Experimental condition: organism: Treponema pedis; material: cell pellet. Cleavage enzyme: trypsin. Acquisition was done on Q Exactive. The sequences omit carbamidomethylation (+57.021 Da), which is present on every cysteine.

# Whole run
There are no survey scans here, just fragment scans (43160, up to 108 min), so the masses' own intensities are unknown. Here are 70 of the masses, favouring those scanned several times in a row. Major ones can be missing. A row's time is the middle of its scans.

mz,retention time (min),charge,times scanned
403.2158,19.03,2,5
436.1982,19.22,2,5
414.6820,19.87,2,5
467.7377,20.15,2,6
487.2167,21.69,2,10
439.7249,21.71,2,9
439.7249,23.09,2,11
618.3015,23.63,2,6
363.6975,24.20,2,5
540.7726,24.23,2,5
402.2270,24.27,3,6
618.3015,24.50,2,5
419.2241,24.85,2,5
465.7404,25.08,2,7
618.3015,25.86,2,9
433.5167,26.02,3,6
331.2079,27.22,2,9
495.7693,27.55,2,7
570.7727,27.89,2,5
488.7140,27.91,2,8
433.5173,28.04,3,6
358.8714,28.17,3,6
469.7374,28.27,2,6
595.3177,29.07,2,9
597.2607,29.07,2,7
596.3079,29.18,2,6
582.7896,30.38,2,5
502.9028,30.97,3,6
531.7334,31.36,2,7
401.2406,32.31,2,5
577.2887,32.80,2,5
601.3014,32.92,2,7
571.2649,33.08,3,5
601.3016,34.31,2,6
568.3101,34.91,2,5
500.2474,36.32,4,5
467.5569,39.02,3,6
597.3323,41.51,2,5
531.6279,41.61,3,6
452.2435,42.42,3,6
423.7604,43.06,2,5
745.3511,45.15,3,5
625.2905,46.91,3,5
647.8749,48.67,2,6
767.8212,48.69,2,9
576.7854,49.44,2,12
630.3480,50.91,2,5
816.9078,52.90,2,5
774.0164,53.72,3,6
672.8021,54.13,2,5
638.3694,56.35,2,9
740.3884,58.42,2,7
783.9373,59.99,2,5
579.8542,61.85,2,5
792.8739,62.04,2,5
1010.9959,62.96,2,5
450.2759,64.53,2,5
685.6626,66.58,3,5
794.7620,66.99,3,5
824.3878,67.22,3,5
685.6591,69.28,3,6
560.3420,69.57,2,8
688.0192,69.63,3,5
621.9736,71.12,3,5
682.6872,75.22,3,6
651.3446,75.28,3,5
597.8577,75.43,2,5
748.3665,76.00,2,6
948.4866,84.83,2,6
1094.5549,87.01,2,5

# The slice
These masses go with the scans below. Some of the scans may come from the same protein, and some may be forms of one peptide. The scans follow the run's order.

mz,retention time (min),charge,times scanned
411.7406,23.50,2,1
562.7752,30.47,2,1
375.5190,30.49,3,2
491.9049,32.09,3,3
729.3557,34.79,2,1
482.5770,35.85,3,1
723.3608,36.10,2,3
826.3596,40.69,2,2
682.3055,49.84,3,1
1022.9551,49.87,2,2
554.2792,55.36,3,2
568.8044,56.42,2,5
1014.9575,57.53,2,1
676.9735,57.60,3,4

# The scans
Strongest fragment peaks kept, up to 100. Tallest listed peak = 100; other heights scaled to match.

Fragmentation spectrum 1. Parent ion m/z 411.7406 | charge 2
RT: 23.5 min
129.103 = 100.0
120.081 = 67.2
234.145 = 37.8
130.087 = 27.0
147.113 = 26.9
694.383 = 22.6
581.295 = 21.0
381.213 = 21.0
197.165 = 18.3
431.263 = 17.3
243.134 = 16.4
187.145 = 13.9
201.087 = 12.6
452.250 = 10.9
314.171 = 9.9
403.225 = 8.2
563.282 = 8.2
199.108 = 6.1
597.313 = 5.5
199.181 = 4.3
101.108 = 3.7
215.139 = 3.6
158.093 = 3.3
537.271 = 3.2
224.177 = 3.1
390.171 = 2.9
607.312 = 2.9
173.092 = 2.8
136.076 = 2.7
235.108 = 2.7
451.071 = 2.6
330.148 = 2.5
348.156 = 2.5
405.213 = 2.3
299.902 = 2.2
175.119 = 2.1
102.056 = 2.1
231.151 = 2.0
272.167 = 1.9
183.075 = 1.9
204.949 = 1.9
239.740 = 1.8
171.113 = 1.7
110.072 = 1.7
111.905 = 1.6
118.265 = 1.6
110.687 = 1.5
Interpreted peaks: 147.113 [y1 +K], 234.145 [y2 +S], 381.213 [y3 +F], 452.250 [y4 +A], 581.295 [y5 +E], 694.383 [y6 +I], 129.103 [y1-H2O], 130.087 [y1-NH3], 563.282 [y5-H2O], 224.177 [b2-H2O], 101.108 [a1], 403.225 [precursor-NH3(2+)], 173.092 [internal EA-CO], 183.075 [internal EA-H2O], 201.087 [internal EA], 215.139 [internal IE-CO], 235.108 [internal FS], 243.134 [internal IE], 314.171 [internal IEA], 348.156 [internal EAF], 102.056 [Imm-E], 120.081 [Imm-F]
Match: KIEAFSK
Match confidence: 0.98
Alternatives: none found

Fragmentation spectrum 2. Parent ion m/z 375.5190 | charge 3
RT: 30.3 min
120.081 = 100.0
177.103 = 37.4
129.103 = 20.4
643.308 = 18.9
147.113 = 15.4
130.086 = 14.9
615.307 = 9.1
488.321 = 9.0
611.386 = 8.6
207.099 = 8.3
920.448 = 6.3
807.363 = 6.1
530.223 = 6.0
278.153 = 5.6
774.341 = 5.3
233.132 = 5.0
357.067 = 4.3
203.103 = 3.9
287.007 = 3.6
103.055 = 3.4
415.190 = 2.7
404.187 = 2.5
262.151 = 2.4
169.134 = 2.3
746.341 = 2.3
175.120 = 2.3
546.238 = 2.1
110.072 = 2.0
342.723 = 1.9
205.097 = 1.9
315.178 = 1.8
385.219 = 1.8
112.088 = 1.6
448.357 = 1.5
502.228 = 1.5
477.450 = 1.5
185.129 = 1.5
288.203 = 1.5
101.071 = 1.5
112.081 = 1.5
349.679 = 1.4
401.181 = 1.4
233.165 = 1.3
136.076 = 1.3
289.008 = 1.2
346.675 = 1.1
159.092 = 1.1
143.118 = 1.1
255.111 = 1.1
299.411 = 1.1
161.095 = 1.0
Interpreted peaks: 147.113 [y1 +K], 278.153 [y2 +M], 346.675 [y5(2+) +REE], 807.363 [y6 +D], 404.187 [y6(2+)], 920.448 [y7 +I], 205.097 [b2 +GF], 129.103 [y1-H2O], 130.086 [y1-NH3], 177.103 [a2], 385.219 [internal IDR], 401.181 [internal DRE], 415.190 [internal REE], 530.223 [internal DREE], 546.238 [internal REEM], 112.088 [Imm-R-NH3], 120.081 [Imm-F]
Match: GFIDREEMK
Match confidence: 0.99
Alternatives: none found

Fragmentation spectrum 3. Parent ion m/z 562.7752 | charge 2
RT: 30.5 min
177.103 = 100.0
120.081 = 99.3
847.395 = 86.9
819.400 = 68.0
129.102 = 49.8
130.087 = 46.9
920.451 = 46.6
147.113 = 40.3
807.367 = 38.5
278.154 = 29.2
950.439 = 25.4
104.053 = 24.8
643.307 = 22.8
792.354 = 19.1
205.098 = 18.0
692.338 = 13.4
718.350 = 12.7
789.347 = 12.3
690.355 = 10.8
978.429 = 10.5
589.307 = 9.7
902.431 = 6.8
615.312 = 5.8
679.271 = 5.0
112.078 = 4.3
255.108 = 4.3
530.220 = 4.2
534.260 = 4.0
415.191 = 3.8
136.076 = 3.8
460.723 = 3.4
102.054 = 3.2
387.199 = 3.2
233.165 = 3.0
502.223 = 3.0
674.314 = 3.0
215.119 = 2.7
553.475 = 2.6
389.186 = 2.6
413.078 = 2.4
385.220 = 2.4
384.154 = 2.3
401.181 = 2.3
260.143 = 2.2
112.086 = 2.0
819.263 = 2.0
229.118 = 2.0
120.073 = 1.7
The same neutral mass as scan 2, at another charge and at about the same time. Shared peaks include scan 2's b2, y1, y2, y6 and y7.
Interpreted peaks: 147.113 [y1 +K], 278.154 [y2 +M], 692.338 [y5 +REE], 807.367 [y6 +D], 920.451 [y7 +I], 460.723 [y7(2+)], 534.260 [y8(2+) +F], 205.098 [b2 +GF], 589.307 [b5 +IDR], 718.350 [b6 +E], 847.395 [b7 +E], 978.429 [b8 +M], 129.102 [y1-H2O], 130.087 [y1-NH3], 260.143 [y2-H2O], 389.186 [y3-H2O], 789.347 [y6-H2O], 902.431 [y7-H2O], 415.191 [b4-H2O], 177.103 [a2], 690.355 [a6], 819.400 [a7], 950.439 [a8], 229.118 [internal ID], 385.220 [internal IDR], 530.220 [internal DREE], 102.054 [Imm-E], 104.053 [Imm-M], 112.086 [Imm-R-NH3], 120.081 [Imm-F]
Match: GFIDREEMK
Match confidence: 0.99
Alternatives: none found

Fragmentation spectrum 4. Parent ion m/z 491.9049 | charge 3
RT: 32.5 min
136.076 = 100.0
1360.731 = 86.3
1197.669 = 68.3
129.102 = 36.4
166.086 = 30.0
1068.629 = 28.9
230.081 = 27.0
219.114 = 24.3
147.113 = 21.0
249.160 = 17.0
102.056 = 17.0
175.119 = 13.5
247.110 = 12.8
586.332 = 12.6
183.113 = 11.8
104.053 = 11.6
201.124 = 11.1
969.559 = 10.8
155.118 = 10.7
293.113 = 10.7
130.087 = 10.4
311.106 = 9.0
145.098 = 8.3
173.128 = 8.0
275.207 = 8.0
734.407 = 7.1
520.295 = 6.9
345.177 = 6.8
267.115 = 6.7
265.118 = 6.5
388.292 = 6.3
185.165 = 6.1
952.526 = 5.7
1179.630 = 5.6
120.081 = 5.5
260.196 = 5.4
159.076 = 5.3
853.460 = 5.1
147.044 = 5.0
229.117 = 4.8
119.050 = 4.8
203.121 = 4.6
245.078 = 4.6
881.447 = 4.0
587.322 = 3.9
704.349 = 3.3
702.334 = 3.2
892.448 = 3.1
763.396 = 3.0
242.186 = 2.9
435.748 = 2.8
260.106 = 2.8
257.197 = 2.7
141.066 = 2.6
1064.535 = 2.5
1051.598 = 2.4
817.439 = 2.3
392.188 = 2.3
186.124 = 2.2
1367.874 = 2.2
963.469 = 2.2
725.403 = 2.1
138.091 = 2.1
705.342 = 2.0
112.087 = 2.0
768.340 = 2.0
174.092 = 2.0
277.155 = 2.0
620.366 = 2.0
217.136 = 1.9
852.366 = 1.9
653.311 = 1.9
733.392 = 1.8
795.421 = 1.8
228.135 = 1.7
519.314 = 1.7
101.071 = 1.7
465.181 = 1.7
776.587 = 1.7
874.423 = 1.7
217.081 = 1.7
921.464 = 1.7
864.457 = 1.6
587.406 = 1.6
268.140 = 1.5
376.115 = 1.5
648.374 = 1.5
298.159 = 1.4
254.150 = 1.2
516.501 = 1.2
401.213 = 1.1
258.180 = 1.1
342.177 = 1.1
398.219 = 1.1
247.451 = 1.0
Interpreted peaks: 147.113 [y1 +K], 275.207 [y2 +K], 388.292 [y3 +L], 648.374 [y5 +EM], 763.396 [y6 +D], 892.448 [y7 +E], 1064.535 [y9 +TA], 311.106 [b2 +YM(ox)], 129.102 [y1-H2O], 130.087 [y1-NH3], 257.197 [y2-H2O], 258.180 [y2-NH3], 874.423 [y7-H2O], 247.110 [b2-CH4SO], 376.115 [internal DEM], 102.056 [Imm-E], 104.053 [Imm-M], 136.076 [Imm-Y]
Match: YM(ox)VTAEDEMLKK
Match confidence: 0.99
Alternatives: none found
Likely also present: IYEVVQRPSNIR, charge 3, m/z 491.95; its peaks: 175.119 [y1], 277.155 [b2], 586.332 [y5], 969.559 [y8], 1068.629 [y9], 1197.669 [y10], 1360.731 [y11]

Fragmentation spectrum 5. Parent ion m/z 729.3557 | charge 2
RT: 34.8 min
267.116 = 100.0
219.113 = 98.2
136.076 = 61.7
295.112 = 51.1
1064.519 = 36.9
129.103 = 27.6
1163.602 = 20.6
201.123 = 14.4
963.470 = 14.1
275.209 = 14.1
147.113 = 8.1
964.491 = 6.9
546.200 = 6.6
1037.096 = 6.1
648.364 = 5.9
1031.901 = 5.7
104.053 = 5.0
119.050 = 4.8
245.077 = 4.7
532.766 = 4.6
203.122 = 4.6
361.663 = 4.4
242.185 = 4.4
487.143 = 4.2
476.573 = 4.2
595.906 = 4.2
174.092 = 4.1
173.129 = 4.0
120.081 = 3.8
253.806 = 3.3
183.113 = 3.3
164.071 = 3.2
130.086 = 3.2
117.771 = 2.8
Against scan 4, the neutral mass is about 16.00 Da lighter. Shared peaks include scan 4's y1, y2, y5 and y9. Shifted by that mass: scan 4's b2 to 295.112.
Interpreted peaks: 147.113 [y1 +K], 275.209 [y2 +K], 648.364 [y5 +EML], 963.470 [y8 +AED], 1064.519 [y9 +T], 532.766 [y9(2+)], 1163.602 [y10 +V], 295.112 [b2 +YM], 129.103 [y1-H2O], 130.086 [y1-NH3], 267.116 [a2], 173.129 [internal VT-CO], 183.113 [internal VT-H2O], 201.123 [internal VT], 242.185 [internal LK], 245.077 [internal ED], 104.053 [Imm-M], 136.076 [Imm-Y]
Match: YMVTAEDEMLKK
Match confidence: 0.99
Alternatives: none found

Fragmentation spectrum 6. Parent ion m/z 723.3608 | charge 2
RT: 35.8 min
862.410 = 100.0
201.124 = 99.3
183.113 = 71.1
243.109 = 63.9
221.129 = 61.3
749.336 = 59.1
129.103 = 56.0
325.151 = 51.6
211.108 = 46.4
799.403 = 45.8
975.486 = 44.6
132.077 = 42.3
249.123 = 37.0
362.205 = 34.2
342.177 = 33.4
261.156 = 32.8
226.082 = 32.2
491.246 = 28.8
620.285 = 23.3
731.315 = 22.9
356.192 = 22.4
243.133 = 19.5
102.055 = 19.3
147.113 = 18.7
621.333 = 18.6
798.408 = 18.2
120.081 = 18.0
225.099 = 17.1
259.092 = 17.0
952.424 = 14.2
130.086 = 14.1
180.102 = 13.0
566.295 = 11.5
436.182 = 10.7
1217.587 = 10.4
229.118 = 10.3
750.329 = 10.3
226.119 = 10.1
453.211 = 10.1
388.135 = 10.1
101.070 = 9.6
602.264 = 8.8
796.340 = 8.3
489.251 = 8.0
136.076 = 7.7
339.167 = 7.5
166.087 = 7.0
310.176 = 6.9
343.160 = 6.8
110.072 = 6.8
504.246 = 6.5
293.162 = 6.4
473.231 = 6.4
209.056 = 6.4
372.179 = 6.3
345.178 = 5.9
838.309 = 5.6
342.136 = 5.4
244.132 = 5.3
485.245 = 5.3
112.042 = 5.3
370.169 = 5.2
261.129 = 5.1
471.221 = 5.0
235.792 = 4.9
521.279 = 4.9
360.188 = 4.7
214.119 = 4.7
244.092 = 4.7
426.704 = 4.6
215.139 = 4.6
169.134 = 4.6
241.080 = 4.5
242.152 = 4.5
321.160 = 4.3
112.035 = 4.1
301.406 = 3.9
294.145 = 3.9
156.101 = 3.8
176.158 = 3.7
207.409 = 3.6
Interpreted peaks: 147.113 [y1 +K], 261.156 [y2 +N], 362.205 [y3 +T], 491.246 [y4 +E], 620.285 [y5 +E], 749.336 [y6 +E], 862.410 [y7 +I], 975.486 [y8 +L], 1217.587 [y10 +NQ], 229.118 [b2 +EV], 343.160 [b3 +N], 471.221 [b4 +Q], 129.103 [y1-H2O], 130.086 [y1-NH3], 244.132 [y2-NH3], 345.178 [y3-NH3], 473.231 [y4-H2O], 731.315 [y6-H2O], 211.108 [b2-H2O], 325.151 [b3-H2O], 453.211 [b4-H2O], 566.295 [b5-H2O], 102.055 [a1], 201.124 [a2], 214.119 [internal VN], 215.139 [internal IE-CO], 241.080 [internal EE-H2O], 242.152 [internal QL], 243.109 [internal NQ], 243.133 [internal IE], 259.092 [internal EE], 342.177 [internal VNQ], 356.192 [internal NQL], 372.179 [internal IEE], 388.135 [internal EEE], 101.070 [Imm-Q]
Match: EVNQLIEEETNK
Match confidence: 0.99
Alternatives: none found

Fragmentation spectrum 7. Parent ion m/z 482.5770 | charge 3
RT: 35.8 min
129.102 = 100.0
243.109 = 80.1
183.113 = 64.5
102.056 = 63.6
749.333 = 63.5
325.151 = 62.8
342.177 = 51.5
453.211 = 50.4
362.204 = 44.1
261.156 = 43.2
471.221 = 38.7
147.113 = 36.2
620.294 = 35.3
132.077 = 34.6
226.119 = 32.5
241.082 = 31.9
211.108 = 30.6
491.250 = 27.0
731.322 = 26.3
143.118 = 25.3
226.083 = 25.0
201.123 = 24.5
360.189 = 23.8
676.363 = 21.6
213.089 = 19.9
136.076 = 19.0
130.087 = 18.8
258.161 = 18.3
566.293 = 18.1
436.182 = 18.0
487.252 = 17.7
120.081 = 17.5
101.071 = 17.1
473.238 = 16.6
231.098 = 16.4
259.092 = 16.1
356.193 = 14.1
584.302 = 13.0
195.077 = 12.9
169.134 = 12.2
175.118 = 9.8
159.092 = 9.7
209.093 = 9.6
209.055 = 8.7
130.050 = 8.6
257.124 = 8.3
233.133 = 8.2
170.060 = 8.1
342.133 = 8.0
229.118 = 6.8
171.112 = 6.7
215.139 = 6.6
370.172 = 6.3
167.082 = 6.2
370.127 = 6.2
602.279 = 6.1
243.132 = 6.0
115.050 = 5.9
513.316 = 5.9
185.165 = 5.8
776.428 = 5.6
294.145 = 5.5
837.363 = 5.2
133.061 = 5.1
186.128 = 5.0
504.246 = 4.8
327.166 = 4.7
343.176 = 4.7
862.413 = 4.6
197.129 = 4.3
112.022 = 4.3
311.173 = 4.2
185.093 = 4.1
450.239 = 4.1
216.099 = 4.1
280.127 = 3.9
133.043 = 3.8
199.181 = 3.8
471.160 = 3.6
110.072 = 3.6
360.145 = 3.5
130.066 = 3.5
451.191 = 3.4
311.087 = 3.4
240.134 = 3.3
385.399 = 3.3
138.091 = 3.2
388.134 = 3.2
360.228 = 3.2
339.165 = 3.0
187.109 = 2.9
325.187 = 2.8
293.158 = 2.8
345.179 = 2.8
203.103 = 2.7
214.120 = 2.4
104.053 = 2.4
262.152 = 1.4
The same neutral mass as scan 6, at another charge and at about the same time. Recurring here: scan 6's b4, y1, y2, y3, y4, y5, y6 and y7.
Interpreted peaks: 147.113 [y1 +K], 261.156 [y2 +N], 362.204 [y3 +T], 491.250 [y4 +E], 620.294 [y5 +E], 749.333 [y6 +E], 862.413 [y7 +I], 229.118 [b2 +EV], 471.221 [b4 +NQ], 584.302 [b5 +L], 129.102 [y1-H2O], 130.087 [y1-NH3], 345.179 [y3-NH3], 473.238 [y4-H2O], 602.279 [y5-H2O], 731.322 [y6-H2O], 211.108 [b2-H2O], 325.151 [b3-H2O], 453.211 [b4-H2O], 566.293 [b5-H2O], 102.056 [a1], 201.123 [a2], 342.177 [internal VNQ], 356.193 [internal NQL], 370.127 [internal EEE-H2O], 388.134 [internal EEE], 101.071 [Imm-Q]
Match: EVNQLIEEETNK
Match confidence: 0.99
Alternatives: none found

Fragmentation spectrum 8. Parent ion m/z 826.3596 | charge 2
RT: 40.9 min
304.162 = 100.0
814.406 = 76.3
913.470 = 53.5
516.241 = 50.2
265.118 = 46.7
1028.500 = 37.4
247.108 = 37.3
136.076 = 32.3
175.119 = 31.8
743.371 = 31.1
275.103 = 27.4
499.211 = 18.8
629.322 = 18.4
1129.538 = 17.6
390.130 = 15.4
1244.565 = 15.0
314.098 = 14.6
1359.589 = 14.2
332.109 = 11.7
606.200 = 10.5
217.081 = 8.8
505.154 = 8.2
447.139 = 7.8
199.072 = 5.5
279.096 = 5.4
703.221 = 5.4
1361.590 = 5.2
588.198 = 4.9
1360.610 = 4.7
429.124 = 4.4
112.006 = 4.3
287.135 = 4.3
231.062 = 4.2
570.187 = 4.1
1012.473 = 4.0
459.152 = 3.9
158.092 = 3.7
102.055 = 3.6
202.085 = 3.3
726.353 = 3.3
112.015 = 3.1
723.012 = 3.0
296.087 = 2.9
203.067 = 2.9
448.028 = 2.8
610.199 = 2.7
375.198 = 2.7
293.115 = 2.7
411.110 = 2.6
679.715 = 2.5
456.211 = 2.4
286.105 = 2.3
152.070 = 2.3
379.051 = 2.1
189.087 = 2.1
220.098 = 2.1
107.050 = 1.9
Interpreted peaks: 175.119 [y1 +R], 304.162 [y2 +E], 516.241 [y4 +PD], 629.322 [y5 +L], 743.371 [y6 +N], 814.406 [y7 +A], 913.470 [y8 +V], 1028.500 [y9 +D], 1129.538 [y10 +T], 1244.565 [y11 +D], 1359.589 [y12 +D], 293.115 [b2 +EY], 158.092 [y1-NH3], 287.135 [y2-NH3], 499.211 [y4-NH3], 726.353 [y6-NH3], 275.103 [b2-H2O], 390.130 [b3-H2O], 505.154 [b4-H2O], 606.200 [b5-H2O], 102.055 [a1], 265.118 [a2], 189.087 [internal DT-CO], 199.072 [internal DT-H2O], 203.067 [internal DD-CO], 217.081 [internal DT], 231.062 [internal DD], 279.096 [internal YD], 314.098 [internal DDT-H2O], 332.109 [internal DDT], 447.139 [internal DDTD], 136.076 [Imm-Y]
Match: EYDDTDVANLPDER
Match confidence: 0.99
Alternatives: none found

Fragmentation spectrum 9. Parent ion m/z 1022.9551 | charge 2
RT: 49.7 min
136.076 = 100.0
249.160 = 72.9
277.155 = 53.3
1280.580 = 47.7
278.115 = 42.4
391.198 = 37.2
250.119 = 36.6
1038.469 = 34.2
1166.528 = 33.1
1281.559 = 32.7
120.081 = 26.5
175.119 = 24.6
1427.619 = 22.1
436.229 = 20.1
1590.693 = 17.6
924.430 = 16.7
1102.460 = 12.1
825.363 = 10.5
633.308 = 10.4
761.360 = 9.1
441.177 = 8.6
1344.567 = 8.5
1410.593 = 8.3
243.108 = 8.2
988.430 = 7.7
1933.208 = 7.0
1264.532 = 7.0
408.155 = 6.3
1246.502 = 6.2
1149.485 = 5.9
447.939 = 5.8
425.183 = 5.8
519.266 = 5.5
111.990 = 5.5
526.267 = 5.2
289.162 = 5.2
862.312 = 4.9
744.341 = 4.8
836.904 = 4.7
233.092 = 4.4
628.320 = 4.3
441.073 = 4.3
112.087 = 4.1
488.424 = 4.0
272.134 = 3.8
Interpreted peaks: 175.119 [y1 +R], 289.162 [y2 +N], 436.229 [y3 +F], 825.363 [y6 +QNM(ox)], 988.430 [y7 +Y], 1102.460 [y8 +N], 1344.567 [y10 +NQ], 277.155 [b2 +LY], 391.198 [b3 +N], 272.134 [y2-NH3], 519.266 [y4-CH4SO], 633.308 [y5-CH4SO], 924.430 [y7-CH4SO], 1038.469 [y8-CH4SO], 1166.528 [y9-CH4SO], 1280.580 [y10-CH4SO], 249.160 [a2], 243.108 [internal NQ], 250.119 [internal YN-CO], 278.115 [internal YN], 425.183 [internal NYF], 441.177 [internal YNY], 112.087 [Imm-R-NH3], 120.081 [Imm-F], 136.076 [Imm-Y]
Match: LYNYFNQNYQNM(ox)FNR
Match confidence: 0.99
Alternatives: none found

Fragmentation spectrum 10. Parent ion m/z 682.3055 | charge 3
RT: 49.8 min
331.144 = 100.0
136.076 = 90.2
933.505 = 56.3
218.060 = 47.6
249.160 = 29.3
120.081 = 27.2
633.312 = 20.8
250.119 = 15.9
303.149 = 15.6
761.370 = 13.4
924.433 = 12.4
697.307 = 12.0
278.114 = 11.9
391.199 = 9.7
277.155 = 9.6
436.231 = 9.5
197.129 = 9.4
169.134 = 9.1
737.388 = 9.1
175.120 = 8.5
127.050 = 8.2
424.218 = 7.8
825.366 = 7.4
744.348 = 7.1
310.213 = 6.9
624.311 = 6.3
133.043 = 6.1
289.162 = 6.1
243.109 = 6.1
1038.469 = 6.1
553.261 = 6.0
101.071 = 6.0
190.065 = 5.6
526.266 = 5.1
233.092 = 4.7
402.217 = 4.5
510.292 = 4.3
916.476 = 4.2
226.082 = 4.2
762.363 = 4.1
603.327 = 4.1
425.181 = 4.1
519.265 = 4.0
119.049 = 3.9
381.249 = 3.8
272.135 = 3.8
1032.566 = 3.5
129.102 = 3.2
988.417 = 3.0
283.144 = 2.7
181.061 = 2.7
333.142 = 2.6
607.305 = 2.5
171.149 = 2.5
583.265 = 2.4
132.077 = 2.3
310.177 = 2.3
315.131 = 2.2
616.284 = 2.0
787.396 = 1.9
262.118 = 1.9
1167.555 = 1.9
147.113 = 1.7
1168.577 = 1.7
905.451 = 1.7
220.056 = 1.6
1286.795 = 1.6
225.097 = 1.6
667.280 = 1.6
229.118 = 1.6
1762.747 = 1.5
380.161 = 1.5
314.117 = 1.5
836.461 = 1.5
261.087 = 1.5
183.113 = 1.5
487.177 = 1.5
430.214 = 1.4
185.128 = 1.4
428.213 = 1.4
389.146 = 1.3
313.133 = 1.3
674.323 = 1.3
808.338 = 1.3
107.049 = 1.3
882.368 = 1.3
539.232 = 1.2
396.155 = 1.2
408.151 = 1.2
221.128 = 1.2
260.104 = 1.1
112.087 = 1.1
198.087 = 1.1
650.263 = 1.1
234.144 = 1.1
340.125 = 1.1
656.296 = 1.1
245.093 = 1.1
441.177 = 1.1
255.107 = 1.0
The same neutral mass as scan 9, at another charge and at about the same time. Shared peaks include that scan's b2, b3, y1, y2, y3 and y6.
Interpreted peaks: 175.120 [y1 +R], 289.162 [y2 +N], 436.231 [y3 +F], 583.265 [y4 +M(ox)], 697.307 [y5 +N], 825.366 [y6 +Q], 277.155 [b2 +LY], 391.199 [b3 +N], 272.135 [y2-NH3], 519.265 [y4-CH4SO], 633.312 [y5-CH4SO], 761.370 [y6-CH4SO], 808.338 [y6-NH3], 924.433 [y7-CH4SO], 1038.469 [y8-CH4SO], 249.160 [a2], 425.181 [internal NYF], 441.177 [internal YNY], 101.071 [Imm-Q], 112.087 [Imm-R-NH3], 120.081 [Imm-F], 136.076 [Imm-Y]
Match: LYNYFNQNYQNM(ox)FNR
Match confidence: 0.99
Alternatives: none found

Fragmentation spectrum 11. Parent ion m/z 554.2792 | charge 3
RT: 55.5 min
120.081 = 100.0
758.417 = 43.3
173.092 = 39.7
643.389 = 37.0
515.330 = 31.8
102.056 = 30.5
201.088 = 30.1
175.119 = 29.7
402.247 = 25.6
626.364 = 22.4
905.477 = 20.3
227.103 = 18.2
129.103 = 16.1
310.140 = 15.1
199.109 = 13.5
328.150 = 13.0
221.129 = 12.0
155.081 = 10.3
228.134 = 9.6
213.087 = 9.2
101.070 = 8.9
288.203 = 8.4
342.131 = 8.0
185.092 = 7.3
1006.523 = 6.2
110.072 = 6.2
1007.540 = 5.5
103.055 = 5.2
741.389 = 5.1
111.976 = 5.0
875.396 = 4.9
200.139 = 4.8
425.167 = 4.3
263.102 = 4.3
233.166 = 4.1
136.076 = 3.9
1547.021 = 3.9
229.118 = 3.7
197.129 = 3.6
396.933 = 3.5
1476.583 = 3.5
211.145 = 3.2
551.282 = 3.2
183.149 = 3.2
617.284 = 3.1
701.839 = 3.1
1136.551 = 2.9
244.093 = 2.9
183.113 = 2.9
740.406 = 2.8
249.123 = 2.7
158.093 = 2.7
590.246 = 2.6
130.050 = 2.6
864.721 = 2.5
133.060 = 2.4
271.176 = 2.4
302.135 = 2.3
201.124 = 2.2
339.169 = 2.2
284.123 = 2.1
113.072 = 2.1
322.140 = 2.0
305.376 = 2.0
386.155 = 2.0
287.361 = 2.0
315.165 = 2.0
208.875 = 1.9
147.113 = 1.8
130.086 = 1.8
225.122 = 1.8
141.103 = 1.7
Interpreted peaks: 175.119 [y1 +R], 288.203 [y2 +I], 402.247 [y3 +N], 515.330 [y4 +L], 643.389 [y5 +Q], 758.417 [y6 +D], 905.477 [y7 +F], 1006.523 [y8 +T], 201.088 [b2 +AE], 158.093 [y1-NH3], 271.176 [y2-NH3], 626.364 [y5-NH3], 740.406 [y6-H2O], 741.389 [y6-NH3], 173.092 [a2], 185.092 [internal DP-CO], 199.109 [internal PE-CO], 200.139 [internal LN-CO], 201.124 [internal ID-CO], 213.087 [internal DP], 221.129 [internal TF-CO], 227.103 [internal PE], 228.134 [internal LN], 229.118 [internal ID], 244.093 [internal DQ], 249.123 [internal TF], 263.102 [internal FD], 310.140 [internal PET-H2O], 328.150 [internal PET], 342.131 [internal DPE], 590.246 [internal PETFD], 101.070 [Imm-Q], 102.056 [Imm-E], 120.081 [Imm-F]
Match: AEIDPETFDQLNIR
Match confidence: 0.99
Alternatives: none found

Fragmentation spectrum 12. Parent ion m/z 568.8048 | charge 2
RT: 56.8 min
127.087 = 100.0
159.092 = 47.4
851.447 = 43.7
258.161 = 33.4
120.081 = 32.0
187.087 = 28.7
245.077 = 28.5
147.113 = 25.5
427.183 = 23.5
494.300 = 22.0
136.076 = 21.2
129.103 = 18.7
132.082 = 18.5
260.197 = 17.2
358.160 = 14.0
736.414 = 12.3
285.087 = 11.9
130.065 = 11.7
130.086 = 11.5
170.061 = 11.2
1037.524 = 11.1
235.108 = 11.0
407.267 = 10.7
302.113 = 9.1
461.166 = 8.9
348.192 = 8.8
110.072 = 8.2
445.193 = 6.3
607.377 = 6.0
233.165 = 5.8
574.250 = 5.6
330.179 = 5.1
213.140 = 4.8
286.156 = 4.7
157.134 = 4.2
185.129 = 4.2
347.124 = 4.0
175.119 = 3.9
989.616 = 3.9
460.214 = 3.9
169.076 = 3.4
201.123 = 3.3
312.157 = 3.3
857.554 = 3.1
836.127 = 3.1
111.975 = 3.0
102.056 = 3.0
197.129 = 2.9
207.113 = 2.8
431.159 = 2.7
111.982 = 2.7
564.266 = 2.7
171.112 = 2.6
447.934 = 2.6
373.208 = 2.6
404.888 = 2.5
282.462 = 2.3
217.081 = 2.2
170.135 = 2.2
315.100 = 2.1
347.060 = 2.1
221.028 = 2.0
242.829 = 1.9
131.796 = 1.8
Interpreted peaks: 147.113 [y1 +K], 260.197 [y2 +I], 407.267 [y3 +F], 494.300 [y4 +S], 607.377 [y5 +I], 736.414 [y6 +E], 851.447 [y7 +D], 1037.524 [y8 +W], 286.156 [b2 +VW], 129.103 [y1-H2O], 130.086 [y1-NH3], 258.161 [a2], 330.179 [internal ISF-H2O], 348.192 [internal ISF], 358.160 [internal DEI], 431.159 [internal WDE], 445.193 [internal DEIS], 102.056 [Imm-E], 120.081 [Imm-F], 159.092 [Imm-W]
Match: VWDEISFIK
Match confidence: 0.99
Alternatives: none found

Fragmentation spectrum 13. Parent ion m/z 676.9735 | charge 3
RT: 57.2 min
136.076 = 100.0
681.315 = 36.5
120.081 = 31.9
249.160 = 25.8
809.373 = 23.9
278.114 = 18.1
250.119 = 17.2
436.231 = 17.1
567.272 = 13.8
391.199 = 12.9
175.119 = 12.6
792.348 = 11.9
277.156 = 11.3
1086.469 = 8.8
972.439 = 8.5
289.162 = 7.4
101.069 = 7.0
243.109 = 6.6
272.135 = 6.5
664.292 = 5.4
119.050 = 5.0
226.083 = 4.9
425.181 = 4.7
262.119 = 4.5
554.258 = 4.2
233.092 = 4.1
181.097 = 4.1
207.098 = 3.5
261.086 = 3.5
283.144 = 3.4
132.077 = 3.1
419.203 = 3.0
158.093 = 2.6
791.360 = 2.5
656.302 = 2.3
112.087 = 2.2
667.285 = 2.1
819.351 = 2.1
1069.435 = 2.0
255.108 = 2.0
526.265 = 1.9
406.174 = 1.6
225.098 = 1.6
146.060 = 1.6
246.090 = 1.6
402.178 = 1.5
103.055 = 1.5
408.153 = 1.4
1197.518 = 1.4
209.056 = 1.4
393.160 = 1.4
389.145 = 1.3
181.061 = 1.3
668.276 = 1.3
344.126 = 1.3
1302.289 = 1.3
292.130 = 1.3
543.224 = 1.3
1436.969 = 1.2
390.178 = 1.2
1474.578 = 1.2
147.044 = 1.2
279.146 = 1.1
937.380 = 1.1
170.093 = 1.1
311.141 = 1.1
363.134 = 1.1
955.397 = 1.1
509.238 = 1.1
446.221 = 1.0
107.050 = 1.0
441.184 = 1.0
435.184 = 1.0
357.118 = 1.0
Relative to scan 10, this peptide measures about 16.00 Da lighter. Shared peaks include that scan's b2, b3, y1, y2 and y3. Shifted by that mass: that scan's y4 to 567.272, y5 to 681.315, y6 to 809.373.
Interpreted peaks: 175.119 [y1 +R], 289.162 [y2 +N], 436.231 [y3 +F], 567.272 [y4 +M], 681.315 [y5 +N], 809.373 [y6 +Q], 972.439 [y7 +Y], 277.156 [b2 +LY], 391.199 [b3 +N], 554.258 [b4 +Y], 158.093 [y1-NH3], 272.135 [y2-NH3], 419.203 [y3-NH3], 664.292 [y5-NH3], 792.348 [y6-NH3], 1197.518 [y9-NH3], 249.160 [a2], 526.265 [a4], 243.109 [internal NQ], 246.090 [internal NM], 250.119 [internal YN-CO], 262.119 [internal FN], 278.114 [internal YN], 283.144 [internal YF-CO], 292.130 [internal YQ], 311.141 [internal YF], 390.178 [internal FNQ], 393.160 [internal NMF], 406.174 [internal QNY], 425.181 [internal NYF], 101.069 [Imm-Q], 112.087 [Imm-R-NH3], 120.081 [Imm-F], 136.076 [Imm-Y]
Match: LYNYFNQNYQNMFNR
Match confidence: 0.99
Alternatives: none found

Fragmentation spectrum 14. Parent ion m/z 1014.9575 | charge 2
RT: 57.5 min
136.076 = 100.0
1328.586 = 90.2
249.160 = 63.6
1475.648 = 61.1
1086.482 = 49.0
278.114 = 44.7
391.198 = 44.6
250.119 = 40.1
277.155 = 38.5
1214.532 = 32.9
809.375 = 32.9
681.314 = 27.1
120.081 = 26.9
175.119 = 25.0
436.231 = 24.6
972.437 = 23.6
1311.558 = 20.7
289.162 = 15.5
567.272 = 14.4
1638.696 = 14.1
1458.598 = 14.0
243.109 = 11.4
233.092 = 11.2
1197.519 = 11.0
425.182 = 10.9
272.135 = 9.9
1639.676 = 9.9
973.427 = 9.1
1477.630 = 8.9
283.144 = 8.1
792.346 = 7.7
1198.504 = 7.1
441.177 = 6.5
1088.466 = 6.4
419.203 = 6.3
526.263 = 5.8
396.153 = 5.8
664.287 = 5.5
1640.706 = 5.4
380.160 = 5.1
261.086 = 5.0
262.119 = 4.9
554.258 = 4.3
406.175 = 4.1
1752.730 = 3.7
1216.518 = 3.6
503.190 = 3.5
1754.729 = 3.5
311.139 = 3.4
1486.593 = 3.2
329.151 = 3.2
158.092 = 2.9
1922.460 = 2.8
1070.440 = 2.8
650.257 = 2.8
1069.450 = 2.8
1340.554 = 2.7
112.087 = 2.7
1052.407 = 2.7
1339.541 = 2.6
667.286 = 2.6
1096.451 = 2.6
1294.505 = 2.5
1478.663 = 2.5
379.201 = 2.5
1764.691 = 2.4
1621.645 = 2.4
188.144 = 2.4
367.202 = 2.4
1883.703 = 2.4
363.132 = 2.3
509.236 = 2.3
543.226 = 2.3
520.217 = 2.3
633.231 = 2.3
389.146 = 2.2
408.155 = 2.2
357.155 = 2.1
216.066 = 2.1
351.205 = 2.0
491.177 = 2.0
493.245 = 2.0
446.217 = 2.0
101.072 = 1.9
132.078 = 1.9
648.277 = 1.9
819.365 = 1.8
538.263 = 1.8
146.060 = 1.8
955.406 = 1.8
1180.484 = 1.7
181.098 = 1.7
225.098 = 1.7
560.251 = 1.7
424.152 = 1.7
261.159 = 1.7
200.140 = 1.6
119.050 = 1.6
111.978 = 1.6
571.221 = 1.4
The same neutral mass as scan 13, in a different charge state and at about the same time. The peaks in common include scan 13's b4, y1, y2, y3, y4, y5, y6 and y7.
Interpreted peaks: 175.119 [y1 +R], 289.162 [y2 +N], 436.231 [y3 +F], 567.272 [y4 +M], 681.314 [y5 +N], 809.375 [y6 +Q], 972.437 [y7 +Y], 1086.482 [y8 +N], 1214.532 [y9 +Q], 1328.586 [y10 +N], 1475.648 [y11 +F], 1638.696 [y12 +Y], 277.155 [b2 +LY], 391.198 [b3 +N], 554.258 [b4 +Y], 158.092 [y1-NH3], 272.135 [y2-NH3], 419.203 [y3-NH3], 664.287 [y5-NH3], 792.346 [y6-NH3], 955.406 [y7-NH3], 1069.450 [y8-NH3], 1197.519 [y9-NH3], 1311.558 [y10-NH3], 249.160 [a2], 526.263 [a4], 243.109 [internal NQ], 250.119 [internal YN-CO], 262.119 [internal FN], 278.114 [internal YN], 283.144 [internal YF-CO], 311.139 [internal YF], 357.155 [internal NQN], 406.175 [internal QNY], 425.182 [internal NYF], 441.177 [internal YNY], 520.217 [internal NQNY], 101.072 [Imm-Q], 112.087 [Imm-R-NH3], 120.081 [Imm-F], 136.076 [Imm-Y]
Match: LYNYFNQNYQNMFNR
Match confidence: 0.99
Alternatives: none found

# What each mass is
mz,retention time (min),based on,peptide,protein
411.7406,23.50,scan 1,KIEAFSK,rplJ
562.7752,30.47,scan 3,GFIDREEMK,cfpA
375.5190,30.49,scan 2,GFIDREEMK,cfpA
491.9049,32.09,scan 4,YM(ox)VTAEDEMLKK,cfpA
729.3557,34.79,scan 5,YMVTAEDEMLKK,cfpA
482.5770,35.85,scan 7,EVNQLIEEETNK,cfpA
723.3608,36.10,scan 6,EVNQLIEEETNK,cfpA
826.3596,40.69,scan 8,EYDDTDVANLPDER,cfpA
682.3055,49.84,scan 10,LYNYFNQNYQNM(ox)FNR,cfpA
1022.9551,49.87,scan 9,LYNYFNQNYQNM(ox)FNR,cfpA
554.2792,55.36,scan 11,AEIDPETFDQLNIR,cfpA
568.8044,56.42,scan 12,VWDEISFIK,cfpA
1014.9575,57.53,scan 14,LYNYFNQNYQNMFNR,cfpA
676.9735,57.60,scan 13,LYNYFNQNYQNMFNR,cfpA

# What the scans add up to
- Scans 2, 3, 4, 5, 6, 7, 8, 9, 10, 11, 12, 13 and 14: 7 peptides of Cytoplasmic filament protein A (cfpA, Q9RR47, Treponema phagedenis). These scans cover residues 37-48, 75-101, 104-112, 308-321, 372-385 and 469-477 of its 679 residues.